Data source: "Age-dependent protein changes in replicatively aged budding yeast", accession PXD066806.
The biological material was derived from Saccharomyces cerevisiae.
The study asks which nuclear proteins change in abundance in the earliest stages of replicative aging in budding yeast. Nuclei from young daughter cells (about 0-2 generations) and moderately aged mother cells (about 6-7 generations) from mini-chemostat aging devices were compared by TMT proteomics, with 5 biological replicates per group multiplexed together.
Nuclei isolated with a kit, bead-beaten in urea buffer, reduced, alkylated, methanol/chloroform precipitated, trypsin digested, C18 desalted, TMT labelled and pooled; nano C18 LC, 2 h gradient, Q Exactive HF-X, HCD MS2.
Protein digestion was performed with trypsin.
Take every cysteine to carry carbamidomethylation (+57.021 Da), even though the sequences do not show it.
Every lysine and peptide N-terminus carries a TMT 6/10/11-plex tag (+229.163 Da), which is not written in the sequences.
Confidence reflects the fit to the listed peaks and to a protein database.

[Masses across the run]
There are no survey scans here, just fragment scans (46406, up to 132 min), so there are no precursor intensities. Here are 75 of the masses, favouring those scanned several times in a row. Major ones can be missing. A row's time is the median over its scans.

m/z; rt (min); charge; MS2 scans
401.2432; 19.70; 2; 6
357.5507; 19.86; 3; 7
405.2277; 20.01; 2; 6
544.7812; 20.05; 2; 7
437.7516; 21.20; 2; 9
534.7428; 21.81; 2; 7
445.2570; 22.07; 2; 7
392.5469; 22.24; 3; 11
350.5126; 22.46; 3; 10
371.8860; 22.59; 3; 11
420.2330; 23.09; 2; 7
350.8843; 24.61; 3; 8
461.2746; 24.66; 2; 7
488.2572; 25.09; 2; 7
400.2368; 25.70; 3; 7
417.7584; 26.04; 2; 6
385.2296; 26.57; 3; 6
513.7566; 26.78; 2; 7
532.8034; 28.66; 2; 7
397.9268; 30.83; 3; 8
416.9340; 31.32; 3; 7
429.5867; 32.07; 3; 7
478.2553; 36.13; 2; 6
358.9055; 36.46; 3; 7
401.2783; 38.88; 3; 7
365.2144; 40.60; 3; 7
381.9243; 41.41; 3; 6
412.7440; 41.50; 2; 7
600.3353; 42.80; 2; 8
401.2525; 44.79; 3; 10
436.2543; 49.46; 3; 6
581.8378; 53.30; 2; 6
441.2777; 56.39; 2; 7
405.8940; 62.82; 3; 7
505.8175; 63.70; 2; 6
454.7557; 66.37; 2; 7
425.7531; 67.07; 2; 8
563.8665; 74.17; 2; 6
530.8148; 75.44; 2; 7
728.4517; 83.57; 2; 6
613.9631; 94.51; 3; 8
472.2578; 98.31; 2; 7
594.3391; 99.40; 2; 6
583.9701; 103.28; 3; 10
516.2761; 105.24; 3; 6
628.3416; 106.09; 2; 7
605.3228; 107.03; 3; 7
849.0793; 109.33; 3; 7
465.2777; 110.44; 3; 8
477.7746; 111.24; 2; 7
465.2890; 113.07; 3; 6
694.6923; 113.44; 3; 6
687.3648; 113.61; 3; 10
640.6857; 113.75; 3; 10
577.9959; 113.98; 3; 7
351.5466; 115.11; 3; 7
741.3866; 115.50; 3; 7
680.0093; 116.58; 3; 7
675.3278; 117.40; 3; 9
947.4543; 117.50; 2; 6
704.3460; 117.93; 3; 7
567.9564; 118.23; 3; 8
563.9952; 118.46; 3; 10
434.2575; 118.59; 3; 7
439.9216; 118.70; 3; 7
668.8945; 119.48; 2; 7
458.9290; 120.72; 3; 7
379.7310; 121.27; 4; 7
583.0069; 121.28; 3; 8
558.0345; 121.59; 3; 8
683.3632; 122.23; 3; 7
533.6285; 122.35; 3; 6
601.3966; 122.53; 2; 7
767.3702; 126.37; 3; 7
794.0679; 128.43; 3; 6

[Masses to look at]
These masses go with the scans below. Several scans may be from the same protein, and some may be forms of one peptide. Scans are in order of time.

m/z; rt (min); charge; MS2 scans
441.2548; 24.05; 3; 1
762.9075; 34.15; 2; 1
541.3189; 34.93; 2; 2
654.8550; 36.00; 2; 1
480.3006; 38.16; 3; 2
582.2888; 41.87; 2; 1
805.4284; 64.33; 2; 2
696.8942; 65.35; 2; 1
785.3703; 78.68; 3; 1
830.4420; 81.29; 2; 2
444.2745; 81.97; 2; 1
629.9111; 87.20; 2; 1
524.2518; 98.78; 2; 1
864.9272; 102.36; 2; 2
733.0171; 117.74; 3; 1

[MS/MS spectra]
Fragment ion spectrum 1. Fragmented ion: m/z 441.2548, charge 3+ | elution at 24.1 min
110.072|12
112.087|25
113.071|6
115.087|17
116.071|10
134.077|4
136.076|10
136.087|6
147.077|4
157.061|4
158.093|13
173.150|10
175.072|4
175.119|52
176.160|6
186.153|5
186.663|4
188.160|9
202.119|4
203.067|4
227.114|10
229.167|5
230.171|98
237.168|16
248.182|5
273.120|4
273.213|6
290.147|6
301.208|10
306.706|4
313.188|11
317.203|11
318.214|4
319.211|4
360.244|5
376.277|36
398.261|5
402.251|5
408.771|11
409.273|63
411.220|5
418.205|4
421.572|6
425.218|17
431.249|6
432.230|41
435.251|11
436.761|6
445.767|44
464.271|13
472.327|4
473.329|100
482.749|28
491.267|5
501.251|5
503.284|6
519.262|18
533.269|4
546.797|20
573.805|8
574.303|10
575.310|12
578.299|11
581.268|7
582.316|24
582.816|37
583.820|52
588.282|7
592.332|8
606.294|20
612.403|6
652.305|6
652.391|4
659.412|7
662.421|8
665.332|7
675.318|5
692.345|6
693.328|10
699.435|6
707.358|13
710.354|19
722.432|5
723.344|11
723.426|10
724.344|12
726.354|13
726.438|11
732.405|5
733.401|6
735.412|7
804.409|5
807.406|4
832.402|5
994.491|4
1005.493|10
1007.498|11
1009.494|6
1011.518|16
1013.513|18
First choice: SDSSSRPK (prob. 99%)
Source protein: Repressible alkaline phosphatase (PHO8, P11491)
Fragment ions: 376.277 [y1] | 473.329 [y2] | 237.168 [y2(2+)] | 402.251 [y5(2+)] | 445.767 [y6(2+)] | 503.284 [y7(2+)] | 317.203 [b1] | 432.230 [b2] | 519.262 [b3] | 606.294 [b4] | 693.328 [b5] | 425.218 [b6(2+)] | 612.403 [y3-17] | 306.706 [y3-17(2+)] | 699.435 [y4-17] | 436.761 [y6-18(2+)] | 501.251 [b3-18] | 588.282 [b4-18] | 675.318 [b5-18] | 832.402 [b6-17] | 491.267 [a3] | 578.299 [a4] | 665.332 [a5] | 435.251 [parent-18(3+)] | 418.205 [SSSR internal] | 112.087 [immonium R-17] | 230.171 [cleaved tag]

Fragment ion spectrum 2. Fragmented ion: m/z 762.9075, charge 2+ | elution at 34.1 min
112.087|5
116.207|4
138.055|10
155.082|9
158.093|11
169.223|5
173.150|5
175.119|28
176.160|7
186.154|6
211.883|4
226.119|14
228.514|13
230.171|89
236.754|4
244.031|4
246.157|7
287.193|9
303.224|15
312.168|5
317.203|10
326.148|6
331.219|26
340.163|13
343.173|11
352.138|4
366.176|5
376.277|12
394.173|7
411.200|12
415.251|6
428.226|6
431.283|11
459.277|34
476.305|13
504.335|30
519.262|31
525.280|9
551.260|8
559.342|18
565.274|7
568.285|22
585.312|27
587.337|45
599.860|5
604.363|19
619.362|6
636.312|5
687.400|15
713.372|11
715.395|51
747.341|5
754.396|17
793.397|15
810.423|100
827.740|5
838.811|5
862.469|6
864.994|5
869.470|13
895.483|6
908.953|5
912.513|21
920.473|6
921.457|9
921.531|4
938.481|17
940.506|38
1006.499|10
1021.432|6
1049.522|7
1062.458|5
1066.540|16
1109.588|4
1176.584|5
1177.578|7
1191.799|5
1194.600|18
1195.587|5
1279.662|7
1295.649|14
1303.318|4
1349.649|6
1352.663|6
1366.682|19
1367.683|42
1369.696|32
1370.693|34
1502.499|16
First choice: TQQQPGAPGANAR (prob. 99%)
Source protein: Signal recognition particle subunit SRP54 (SRP54, P20424)
Fragment ions: 175.119 [y1] | 246.157 [y2] | 585.312 [y6] | 713.372 [y8] | 810.423 [y9] | 938.481 [y10] | 1066.540 [y11] | 1194.600 [y12] | 331.219 [b1] | 459.277 [b2] | 587.337 [b3] | 715.395 [b4] | 869.470 [b6] | 940.506 [b7] | 1279.662 [b11] | 158.093 [y1-17] | 343.173 [y3-17] | 568.285 [y6-17] | 793.397 [y9-17] | 921.457 [y10-17] | 1049.522 [y11-17] | 1177.578 [y12-17] | 303.224 [a1] | 431.283 [a2] | 559.342 [a3] | 687.400 [a4] | 912.513 [a7] | 754.396 [parent-17(2+)] | 155.082 [PG internal] | 226.119 [QP internal] | 340.163 [PGAN internal] | 411.200 [QQPG internal] | 112.087 [immonium R-17] | 230.171 [cleaved tag]

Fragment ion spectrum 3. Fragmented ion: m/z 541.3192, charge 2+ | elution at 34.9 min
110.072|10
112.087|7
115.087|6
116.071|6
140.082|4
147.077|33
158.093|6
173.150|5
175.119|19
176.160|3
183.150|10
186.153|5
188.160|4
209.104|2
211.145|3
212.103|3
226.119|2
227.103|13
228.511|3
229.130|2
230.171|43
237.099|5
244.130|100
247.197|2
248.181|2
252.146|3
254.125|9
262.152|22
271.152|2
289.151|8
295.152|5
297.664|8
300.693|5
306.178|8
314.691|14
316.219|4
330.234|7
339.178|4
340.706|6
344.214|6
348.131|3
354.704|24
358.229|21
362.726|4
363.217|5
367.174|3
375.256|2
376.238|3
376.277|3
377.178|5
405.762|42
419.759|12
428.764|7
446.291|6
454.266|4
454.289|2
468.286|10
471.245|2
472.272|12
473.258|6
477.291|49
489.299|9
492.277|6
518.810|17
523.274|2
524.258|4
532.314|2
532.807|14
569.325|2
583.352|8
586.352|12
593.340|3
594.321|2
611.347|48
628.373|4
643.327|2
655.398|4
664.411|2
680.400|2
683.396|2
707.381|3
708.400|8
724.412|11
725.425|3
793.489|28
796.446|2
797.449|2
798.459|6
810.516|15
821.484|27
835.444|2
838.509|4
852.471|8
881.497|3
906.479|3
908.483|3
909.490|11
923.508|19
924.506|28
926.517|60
First choice: QNRPLPQ (prob. 95%)
Source protein: Large ribosomal subunit protein eL39 (RPL39, P04650) (or a close relative)
Fragment ions: 147.077 [y1] | 244.130 [y2] | 454.266 [y4] | 724.412 [y6] | 358.229 [b1] | 472.272 [b2] | 628.373 [b3] | 725.425 [b4] | 363.217 [b4(2+)] | 838.509 [b5] | 419.759 [b5(2+)] | 468.286 [b6(2+)] | 226.119 [y2-18] | 227.103 [y2-17] | 593.340 [y5-17] | 707.381 [y6-17] | 611.347 [b3-17] | 708.400 [b4-17] | 354.704 [b4-17(2+)] | 821.484 [b5-17] | 330.234 [a1] | 810.516 [a5] | 532.314 [parent-18(2+)] | 532.807 [parent-17(2+)] | 112.087 [immonium R-17] | 230.171 [cleaved tag]

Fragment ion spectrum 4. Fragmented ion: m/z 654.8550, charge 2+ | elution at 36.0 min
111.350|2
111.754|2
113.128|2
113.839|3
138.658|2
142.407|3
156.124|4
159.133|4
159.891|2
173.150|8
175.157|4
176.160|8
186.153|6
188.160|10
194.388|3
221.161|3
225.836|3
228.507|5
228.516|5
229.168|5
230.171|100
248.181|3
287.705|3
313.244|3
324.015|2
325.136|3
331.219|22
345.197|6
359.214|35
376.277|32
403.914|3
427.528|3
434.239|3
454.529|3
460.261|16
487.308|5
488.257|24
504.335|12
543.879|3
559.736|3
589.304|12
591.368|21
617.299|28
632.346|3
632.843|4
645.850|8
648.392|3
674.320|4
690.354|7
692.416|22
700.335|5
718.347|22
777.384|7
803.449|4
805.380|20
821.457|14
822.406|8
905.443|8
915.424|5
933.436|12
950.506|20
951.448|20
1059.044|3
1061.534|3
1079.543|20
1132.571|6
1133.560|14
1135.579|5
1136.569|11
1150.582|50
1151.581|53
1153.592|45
First choice: EEETSQK (prob. 99%)
Source protein: Signal recognition particle subunit SRP54 (SRP54, P20424)
Fragment ions: 376.277 [y1] | 504.335 [y2] | 591.368 [y3] | 692.416 [y4] | 821.457 [y5] | 950.506 [y6] | 359.214 [b1] | 488.257 [b2] | 617.299 [b3] | 718.347 [b4] | 805.380 [b5] | 933.436 [b6] | 487.308 [y2-17] | 803.449 [y5-18] | 700.335 [b4-18] | 915.424 [b6-18] | 331.219 [a1] | 460.261 [a2] | 589.304 [a3] | 690.354 [a4] | 777.384 [a5] | 905.443 [a6] | 645.850 [parent-18(2+)] | 230.171 [cleaved tag]

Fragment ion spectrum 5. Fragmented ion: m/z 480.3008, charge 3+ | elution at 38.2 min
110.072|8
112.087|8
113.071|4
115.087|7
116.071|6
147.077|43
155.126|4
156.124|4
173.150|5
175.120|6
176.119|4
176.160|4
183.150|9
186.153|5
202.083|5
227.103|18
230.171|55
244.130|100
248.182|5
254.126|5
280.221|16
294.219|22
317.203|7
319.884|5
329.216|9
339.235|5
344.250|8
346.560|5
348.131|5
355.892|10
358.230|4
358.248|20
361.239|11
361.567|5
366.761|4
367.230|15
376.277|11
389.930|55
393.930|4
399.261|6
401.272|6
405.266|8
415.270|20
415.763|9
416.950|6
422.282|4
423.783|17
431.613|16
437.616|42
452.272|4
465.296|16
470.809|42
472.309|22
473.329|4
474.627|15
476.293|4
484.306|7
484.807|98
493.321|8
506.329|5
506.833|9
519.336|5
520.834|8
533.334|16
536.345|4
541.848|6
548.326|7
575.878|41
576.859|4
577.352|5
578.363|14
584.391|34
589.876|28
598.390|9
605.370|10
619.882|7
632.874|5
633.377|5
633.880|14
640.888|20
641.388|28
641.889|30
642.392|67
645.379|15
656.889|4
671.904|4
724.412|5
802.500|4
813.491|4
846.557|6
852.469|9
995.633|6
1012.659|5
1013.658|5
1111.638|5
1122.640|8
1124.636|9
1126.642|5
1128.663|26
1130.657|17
Relative to scan 3, the neutral mass is about 357.26 Da heavier. Shared peaks include that scan's y1, y2 and y6. Shifted by that mass, divided by the ion's charge: that scan's b4(2+) to 541.848 (b5(2+) here), b5(2+) to 598.390 (b6(2+) here).
First choice: KQNRPLPQ (prob. 99%)
Source protein: Large ribosomal subunit protein eL39 (RPL39, P04650)
Fragment ions: 147.077 [y1] | 244.130 [y2] | 724.412 [y6] | 852.469 [y7] | 294.219 [b1(2+)] | 358.248 [b2(2+)] | 415.270 [b3(2+)] | 493.321 [b4(2+)] | 541.848 [b5(2+)] | 598.390 [b6(2+)] | 227.103 [y2-17] | 484.807 [b4-17(2+)] | 533.334 [b5-17(2+)] | 589.876 [b6-17(2+)] | 474.627 [parent-17(3+)] | 112.087 [immonium R-17] | 230.171 [cleaved tag]

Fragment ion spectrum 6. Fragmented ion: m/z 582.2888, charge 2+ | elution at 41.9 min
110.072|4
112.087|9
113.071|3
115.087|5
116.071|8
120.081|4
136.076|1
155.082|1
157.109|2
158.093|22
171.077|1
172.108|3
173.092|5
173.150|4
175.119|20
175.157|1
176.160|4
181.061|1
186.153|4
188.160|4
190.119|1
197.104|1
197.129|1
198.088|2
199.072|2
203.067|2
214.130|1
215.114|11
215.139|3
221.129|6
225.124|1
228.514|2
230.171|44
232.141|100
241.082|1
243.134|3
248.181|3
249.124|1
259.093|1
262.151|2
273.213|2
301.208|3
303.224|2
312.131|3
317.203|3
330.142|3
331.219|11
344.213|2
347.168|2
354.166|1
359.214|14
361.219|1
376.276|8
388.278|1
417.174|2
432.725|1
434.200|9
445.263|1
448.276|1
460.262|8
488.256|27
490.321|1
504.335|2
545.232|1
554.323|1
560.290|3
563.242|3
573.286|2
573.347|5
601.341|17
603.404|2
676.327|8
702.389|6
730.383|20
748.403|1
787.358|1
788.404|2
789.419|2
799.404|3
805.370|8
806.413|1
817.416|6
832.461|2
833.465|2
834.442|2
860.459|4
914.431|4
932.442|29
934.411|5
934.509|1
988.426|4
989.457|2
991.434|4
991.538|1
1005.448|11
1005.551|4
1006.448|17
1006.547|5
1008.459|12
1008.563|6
First choice: EELESDGR (prob. 99%)
Source protein: Signal recognition particle subunit SRP54 (SRP54, P20424)
Fragment ions: 175.119 [y1] | 232.141 [y2] | 347.168 [y3] | 434.200 [y4] | 563.242 [y5] | 676.327 [y6] | 805.370 [y7] | 359.214 [b1] | 488.256 [b2] | 601.341 [b3] | 730.383 [b4] | 817.416 [b5] | 932.442 [b6] | 989.457 [b7] | 157.109 [y1-18] | 158.093 [y1-17] | 214.130 [y2-18] | 215.114 [y2-17] | 330.142 [y3-17] | 417.174 [y4-17] | 545.232 [y5-18] | 787.358 [y7-18] | 799.404 [b5-18] | 914.431 [b6-18] | 331.219 [a1] | 460.262 [a2] | 573.347 [a3] | 702.389 [a4] | 789.419 [a5] | 573.286 [parent-18(2+)] | 203.067 [SD internal] | 215.139 [EL-28 internal] | 225.124 [EL-18 internal] | 243.134 [EL internal] | 112.087 [immonium R-17] | 230.171 [cleaved tag]

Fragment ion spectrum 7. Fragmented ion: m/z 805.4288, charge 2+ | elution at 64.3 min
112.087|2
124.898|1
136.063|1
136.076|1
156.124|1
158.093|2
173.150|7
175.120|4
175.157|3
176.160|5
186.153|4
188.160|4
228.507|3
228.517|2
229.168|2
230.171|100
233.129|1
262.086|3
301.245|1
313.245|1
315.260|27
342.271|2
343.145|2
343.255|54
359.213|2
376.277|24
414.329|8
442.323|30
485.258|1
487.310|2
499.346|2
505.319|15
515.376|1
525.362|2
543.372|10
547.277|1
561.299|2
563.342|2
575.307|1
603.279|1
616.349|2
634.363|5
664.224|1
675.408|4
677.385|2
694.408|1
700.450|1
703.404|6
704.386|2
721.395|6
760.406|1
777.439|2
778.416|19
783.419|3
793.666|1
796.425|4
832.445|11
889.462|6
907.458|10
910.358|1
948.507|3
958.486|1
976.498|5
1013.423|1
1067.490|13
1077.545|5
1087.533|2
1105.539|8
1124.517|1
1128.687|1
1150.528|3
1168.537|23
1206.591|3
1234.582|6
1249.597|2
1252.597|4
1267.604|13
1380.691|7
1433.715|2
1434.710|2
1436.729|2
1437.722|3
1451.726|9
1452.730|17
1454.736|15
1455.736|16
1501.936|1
First choice: LVTCEGSEEK (prob. 99%)
Source protein: Signal recognition particle subunit SRP54 (SRP54, P20424)
Fragment ions: 376.277 [y1] | 505.319 [y2] | 634.363 [y3] | 721.395 [y4] | 778.416 [y5] | 907.458 [y6] | 1067.490 [y7] | 1168.537 [y8] | 1267.604 [y9] | 343.255 [b1] | 442.323 [b2] | 543.372 [b3] | 703.404 [b4] | 832.445 [b5] | 889.462 [b6] | 976.498 [b7] | 1105.539 [b8] | 1234.582 [b9] | 487.310 [y2-18] | 616.349 [y3-18] | 760.406 [y5-18] | 1150.528 [y8-18] | 1249.597 [y9-18] | 525.362 [b3-18] | 958.486 [b7-18] | 1087.533 [b8-18] | 315.260 [a1] | 414.329 [a2] | 515.376 [a3] | 675.408 [a4] | 948.507 [a7] | 1077.545 [a8] | 1206.591 [a9] | 796.425 [parent-18(2+)] | 262.086 [TC internal] | 230.171 [cleaved tag]

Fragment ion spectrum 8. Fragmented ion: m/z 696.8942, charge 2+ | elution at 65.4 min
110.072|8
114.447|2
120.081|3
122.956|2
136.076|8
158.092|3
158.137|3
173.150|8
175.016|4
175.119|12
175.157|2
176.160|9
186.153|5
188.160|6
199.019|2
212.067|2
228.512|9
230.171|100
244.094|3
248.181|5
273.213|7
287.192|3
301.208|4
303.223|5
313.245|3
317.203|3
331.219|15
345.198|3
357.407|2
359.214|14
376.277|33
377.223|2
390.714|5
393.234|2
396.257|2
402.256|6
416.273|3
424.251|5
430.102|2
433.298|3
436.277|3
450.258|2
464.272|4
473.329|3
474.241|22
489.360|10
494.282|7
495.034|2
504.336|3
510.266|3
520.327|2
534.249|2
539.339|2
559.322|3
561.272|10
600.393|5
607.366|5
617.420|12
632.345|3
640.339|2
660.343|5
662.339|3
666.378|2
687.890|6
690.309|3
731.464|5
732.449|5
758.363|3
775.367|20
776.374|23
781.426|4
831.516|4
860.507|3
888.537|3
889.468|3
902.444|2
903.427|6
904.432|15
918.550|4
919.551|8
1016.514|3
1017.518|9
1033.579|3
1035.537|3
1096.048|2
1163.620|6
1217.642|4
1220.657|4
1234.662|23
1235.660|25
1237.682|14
First choice: ATMENIQK (prob. 99%)
Source protein: Signal recognition particle subunit SRP54 (SRP54, P20424)
Fragment ions: 376.277 [y1] | 504.336 [y2] | 617.420 [y3] | 731.464 [y4] | 860.507 [y5] | 301.208 [b1] | 402.256 [b2] | 662.339 [b4] | 889.468 [b6] | 1017.518 [b7] | 600.393 [y3-17] | 273.213 [a1] | 687.890 [parent-18(2+)] | 230.171 [cleaved tag]

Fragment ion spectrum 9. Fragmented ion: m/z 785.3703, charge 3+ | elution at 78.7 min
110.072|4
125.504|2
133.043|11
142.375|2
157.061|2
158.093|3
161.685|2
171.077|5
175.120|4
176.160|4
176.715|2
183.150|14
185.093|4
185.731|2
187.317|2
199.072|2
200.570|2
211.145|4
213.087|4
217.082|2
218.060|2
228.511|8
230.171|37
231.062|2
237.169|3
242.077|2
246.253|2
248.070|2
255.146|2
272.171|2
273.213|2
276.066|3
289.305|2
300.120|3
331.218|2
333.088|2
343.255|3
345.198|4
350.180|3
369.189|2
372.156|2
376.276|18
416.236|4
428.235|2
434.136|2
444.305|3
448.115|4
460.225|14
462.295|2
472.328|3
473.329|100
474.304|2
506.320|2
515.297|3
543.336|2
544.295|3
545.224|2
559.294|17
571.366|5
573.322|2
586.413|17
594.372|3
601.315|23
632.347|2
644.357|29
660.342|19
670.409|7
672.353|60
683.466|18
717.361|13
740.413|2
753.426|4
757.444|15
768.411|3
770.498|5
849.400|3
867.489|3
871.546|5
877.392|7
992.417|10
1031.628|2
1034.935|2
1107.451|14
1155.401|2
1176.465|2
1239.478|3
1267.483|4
First choice: DDVTGCDDCSETSPIPK (prob. 99%)
Source protein: Uncharacterized protein YGR266W (YGR266W, P53326)
Fragment ions: 376.276 [y1] | 473.329 [y2] | 237.169 [y2(2+)] | 586.413 [y3] | 683.466 [y4] | 770.498 [y5] | 871.546 [y6] | 345.198 [b1] | 460.225 [b2] | 559.294 [b3] | 660.342 [b4] | 717.361 [b5] | 877.392 [b6] | 992.417 [b7] | 1107.451 [b8] | 1267.483 [b9] | 632.347 [a4] | 849.400 [a6] | 1239.478 [a9] | 183.150 [PI-28 internal] | 185.093 [SP internal] | 199.072 [SE-18 internal] | 211.145 [PI internal] | 217.082 [SE internal] | 218.060 [GC internal] | 231.062 [DD internal] | 248.070 [CS internal] | 276.066 [CD internal] | 333.088 [GCD internal] | 434.136 [TGCD internal] | 448.115 [GCDD internal] | 133.043 [immonium C(cam)] | 230.171 [cleaved tag]

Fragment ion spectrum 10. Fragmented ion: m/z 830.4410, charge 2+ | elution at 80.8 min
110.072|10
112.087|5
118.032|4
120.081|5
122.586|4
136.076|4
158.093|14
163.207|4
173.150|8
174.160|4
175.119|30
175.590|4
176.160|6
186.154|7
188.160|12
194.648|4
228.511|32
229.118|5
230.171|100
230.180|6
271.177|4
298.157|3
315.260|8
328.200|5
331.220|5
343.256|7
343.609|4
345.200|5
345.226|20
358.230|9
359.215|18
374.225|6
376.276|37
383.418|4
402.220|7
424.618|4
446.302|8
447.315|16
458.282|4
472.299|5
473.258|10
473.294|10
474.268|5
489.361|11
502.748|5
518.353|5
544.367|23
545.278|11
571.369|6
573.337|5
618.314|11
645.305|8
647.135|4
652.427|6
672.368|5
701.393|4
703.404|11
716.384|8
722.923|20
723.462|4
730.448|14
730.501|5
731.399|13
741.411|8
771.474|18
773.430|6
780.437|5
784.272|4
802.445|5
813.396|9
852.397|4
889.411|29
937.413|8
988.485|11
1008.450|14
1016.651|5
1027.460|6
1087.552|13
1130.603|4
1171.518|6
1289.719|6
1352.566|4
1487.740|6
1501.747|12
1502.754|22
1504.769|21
First choice: QDGDEYAYLK (prob. 90%)
Source protein: Uncharacterized protein YGR266W (YGR266W, P53326)
Fragment ions: 376.276 [y1] | 489.361 [y2] | 652.427 [y3] | 723.462 [y4] | 1130.603 [y7] | 358.230 [b1] | 473.258 [b2] | 645.305 [b4] | 937.413 [b6] | 1008.450 [b7] | 1171.518 [b8] | 136.076 [immonium Y] | 230.171 [cleaved tag]

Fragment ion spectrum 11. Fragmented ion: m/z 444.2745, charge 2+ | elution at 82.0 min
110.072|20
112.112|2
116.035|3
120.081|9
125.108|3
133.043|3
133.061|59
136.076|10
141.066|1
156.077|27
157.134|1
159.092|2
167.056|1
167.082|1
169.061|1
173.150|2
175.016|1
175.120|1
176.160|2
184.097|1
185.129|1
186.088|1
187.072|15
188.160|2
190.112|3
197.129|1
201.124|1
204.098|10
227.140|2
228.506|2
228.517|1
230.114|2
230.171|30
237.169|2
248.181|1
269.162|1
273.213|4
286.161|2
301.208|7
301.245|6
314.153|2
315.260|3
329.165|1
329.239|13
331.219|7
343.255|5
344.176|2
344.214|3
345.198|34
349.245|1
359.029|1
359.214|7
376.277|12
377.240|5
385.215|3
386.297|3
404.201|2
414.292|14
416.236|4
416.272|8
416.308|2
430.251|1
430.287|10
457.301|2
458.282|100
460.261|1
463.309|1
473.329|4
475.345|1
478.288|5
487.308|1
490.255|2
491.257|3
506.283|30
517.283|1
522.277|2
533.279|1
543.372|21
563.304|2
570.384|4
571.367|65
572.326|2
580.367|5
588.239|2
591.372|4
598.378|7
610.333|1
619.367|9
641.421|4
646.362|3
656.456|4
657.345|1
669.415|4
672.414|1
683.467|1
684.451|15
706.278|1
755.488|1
First choice: no confident match

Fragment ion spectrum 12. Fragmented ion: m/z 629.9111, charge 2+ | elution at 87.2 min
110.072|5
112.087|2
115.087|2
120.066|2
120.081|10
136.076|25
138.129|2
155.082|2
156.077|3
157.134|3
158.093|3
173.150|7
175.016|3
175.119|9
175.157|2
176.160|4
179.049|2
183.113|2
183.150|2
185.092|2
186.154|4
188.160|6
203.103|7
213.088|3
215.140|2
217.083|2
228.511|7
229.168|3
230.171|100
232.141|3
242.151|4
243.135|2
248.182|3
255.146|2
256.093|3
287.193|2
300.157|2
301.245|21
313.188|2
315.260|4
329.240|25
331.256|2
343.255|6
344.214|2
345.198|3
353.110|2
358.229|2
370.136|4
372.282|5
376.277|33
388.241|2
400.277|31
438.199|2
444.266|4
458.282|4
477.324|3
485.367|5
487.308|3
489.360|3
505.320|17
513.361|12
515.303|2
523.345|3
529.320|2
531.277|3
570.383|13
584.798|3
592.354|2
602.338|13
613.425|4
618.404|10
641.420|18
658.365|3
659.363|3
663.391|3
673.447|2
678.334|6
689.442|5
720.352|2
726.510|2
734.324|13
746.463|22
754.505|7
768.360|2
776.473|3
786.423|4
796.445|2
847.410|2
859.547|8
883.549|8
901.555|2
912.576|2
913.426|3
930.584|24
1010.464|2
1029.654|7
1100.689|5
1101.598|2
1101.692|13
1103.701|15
First choice: VALGALEK (prob. 99%)
Source protein: Repressible alkaline phosphatase (PHO8, P11491)
Fragment ions: 376.277 [y1] | 505.320 [y2] | 618.404 [y3] | 689.442 [y4] | 746.463 [y5] | 859.547 [y6] | 930.584 [y7] | 329.240 [b1] | 400.277 [b2] | 513.361 [b3] | 570.383 [b4] | 641.420 [b5] | 754.505 [b6] | 883.549 [b7] | 487.308 [y2-18] | 912.576 [y7-18] | 301.245 [a1] | 372.282 [a2] | 485.367 [a3] | 613.425 [a5] | 726.510 [a6] | 242.151 [ALG internal] | 313.188 [ALGA internal] | 230.171 [cleaved tag]

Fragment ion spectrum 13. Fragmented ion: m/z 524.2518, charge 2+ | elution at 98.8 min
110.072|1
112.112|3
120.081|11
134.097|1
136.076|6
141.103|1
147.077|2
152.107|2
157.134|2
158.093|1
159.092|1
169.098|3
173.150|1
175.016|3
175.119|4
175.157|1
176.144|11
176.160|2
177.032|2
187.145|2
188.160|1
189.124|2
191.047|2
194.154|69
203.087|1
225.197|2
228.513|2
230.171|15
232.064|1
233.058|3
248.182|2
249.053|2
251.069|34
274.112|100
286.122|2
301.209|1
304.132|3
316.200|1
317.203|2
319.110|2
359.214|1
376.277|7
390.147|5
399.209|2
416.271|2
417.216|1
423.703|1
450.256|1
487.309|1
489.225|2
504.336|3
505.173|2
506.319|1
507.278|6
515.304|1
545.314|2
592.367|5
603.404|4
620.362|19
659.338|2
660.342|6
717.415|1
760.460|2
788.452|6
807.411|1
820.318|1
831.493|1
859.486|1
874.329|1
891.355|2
First choice: unknown

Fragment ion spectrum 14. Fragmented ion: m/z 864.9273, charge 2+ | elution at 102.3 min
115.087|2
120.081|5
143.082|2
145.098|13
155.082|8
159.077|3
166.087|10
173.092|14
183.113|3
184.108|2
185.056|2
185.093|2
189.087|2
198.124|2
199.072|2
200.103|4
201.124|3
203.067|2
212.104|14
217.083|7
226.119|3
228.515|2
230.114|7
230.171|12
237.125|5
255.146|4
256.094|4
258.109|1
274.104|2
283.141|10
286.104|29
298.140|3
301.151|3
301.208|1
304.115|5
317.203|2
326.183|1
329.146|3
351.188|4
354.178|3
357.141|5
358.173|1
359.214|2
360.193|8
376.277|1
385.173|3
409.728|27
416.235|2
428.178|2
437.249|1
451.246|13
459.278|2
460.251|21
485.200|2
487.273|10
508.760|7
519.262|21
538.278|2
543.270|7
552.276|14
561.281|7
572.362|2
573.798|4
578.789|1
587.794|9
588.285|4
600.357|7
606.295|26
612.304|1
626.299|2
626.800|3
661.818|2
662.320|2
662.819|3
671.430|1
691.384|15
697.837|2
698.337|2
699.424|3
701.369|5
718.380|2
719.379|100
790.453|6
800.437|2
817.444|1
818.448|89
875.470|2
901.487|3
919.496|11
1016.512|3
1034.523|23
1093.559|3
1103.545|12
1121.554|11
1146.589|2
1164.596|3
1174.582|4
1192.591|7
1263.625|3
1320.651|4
First choice: SSDSLVTDSAAGATAF (prob. 99%)
Source protein: Repressible alkaline phosphatase (PHO8, P11491)
Fragment ions: 166.087 [y1] | 237.125 [y2] | 317.203 [b1] | 519.262 [b3] | 606.295 [b4] | 719.379 [b5] | 818.448 [b6] | 919.496 [b7] | 1034.523 [b8] | 1121.554 [b9] | 1192.591 [b10] | 1263.625 [b11] | 1320.651 [b12] | 588.285 [b4-18] | 701.369 [b5-18] | 800.437 [b6-18] | 901.487 [b7-18] | 1016.512 [b8-18] | 1103.545 [b9-18] | 1174.582 [b10-18] | 691.384 [a5] | 790.453 [a6] | 1093.559 [a9] | 1164.596 [a10] | 115.087 [AA-28 internal] | 143.082 [AA internal] | 145.098 [AT-28 internal] | 155.082 [AT-18 internal] | 159.077 [SA internal] | 173.092 [AT internal] | 183.113 [SL-18 internal] | 185.056 [SD-18 internal] | 189.087 [TD-28 internal] | 199.072 [TD-18 internal] | 200.103 [AAG internal] | 201.124 [SL internal] | 203.067 [SD internal] | 212.104 [SAA-18 internal] | 217.083 [TD internal] | 230.114 [SAA internal] | 256.094 [DSA-18 internal] | 274.104 [DSA internal] | 286.104 [TDS-18 internal] | 301.151 [AGAT internal] | 304.115 [TDS internal] | 120.081 [immonium F] | 230.171 [cleaved tag]

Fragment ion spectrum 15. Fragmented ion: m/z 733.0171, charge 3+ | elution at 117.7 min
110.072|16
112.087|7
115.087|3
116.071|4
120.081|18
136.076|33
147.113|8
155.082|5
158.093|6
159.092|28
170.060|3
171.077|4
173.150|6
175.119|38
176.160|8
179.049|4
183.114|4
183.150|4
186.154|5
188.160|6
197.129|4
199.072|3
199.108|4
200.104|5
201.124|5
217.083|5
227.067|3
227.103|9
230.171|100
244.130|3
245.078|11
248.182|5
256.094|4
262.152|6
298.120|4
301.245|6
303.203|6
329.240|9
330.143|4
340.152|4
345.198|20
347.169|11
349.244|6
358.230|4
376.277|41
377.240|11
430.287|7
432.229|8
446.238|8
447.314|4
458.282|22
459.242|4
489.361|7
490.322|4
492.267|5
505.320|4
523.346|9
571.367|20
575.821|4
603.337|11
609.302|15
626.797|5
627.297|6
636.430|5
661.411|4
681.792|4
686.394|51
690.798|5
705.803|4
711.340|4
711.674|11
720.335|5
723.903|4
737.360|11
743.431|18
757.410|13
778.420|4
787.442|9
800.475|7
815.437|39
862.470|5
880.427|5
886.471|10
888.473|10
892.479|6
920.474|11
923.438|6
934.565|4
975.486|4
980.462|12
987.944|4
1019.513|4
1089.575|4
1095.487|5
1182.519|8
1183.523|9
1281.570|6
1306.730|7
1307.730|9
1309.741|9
First choice: DLIDEAQSN[Deamidated]GWQYVGDR isolated at M+1 (prob. 90%)
Source protein: Repressible alkaline phosphatase (PHO8, P11491)
Fragment ions: 175.119 [y1] | 347.169 [y3] | 446.238 [y4] | 609.302 [y5] | 737.360 [y6] | 923.438 [y7] | 980.462 [y8] | 1095.487 [y9] | 1182.519 [y10] | 345.198 [b1] | 458.282 [b2] | 571.367 [b3] | 686.394 [b4] | 815.437 [b5] | 886.471 [b6] | 158.093 [y1-17] | 330.143 [y3-17] | 720.335 [y6-17] | 430.287 [a2] | 787.442 [a5] | 112.087 [immonium R-17] | 136.076 [immonium Y] | 159.092 [immonium W] | 230.171 [cleaved tag] | 1183.523 [y10 isotope]

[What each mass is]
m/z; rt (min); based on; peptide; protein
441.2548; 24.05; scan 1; SDSSSRPK; PHO8
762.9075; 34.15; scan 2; TQQQPGAPGANAR; SRP54
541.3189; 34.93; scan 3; QNRPLPQ; RPL39 (or a close relative)
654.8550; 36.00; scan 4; EEETSQK; SRP54
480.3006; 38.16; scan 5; KQNRPLPQ; RPL39
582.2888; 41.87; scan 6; EELESDGR; SRP54
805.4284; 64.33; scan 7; LVTCEGSEEK; SRP54
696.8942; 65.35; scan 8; ATMENIQK; SRP54
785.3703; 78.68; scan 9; DDVTGCDDCSETSPIPK; YGR266W
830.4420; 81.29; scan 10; QDGDEYAYLK; YGR266W
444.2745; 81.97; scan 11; unlabelled; -
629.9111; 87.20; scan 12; VALGALEK; PHO8
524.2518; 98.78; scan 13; unlabelled; -
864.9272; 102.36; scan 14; SSDSLVTDSAAGATAF; PHO8
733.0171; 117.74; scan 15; DLIDEAQSN[Deamidated]GWQYVGDR isolated at M+1; PHO8

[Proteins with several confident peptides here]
- Scans 1, 12, 14 and 15: 4 peptides of Repressible alkaline phosphatase (PHO8, P11491). These scans cover residues 17-24, 115-130, 239-255 and 302-309 of its 566 residues.
- Scans 2, 4, 6, 7 and 8: 5 peptides of Signal recognition particle subunit SRP54 (SRP54, P20424). These scans cover residues 91-100, 326-333, 373-379, 393-400 and 441-453 of its 541 residues.
- Scans 3 and 5: 2 peptides of Large ribosomal subunit protein eL39 (RPL39, P04650). These scans cover residues 18-25 of its 51 residues. 1 of the peptides could also come from a close relative.
- Scans 9 and 10: 2 peptides of Uncharacterized protein YGR266W (YGR266W, P53326). These scans cover residues 18-34 and 322-331 of its 701 residues.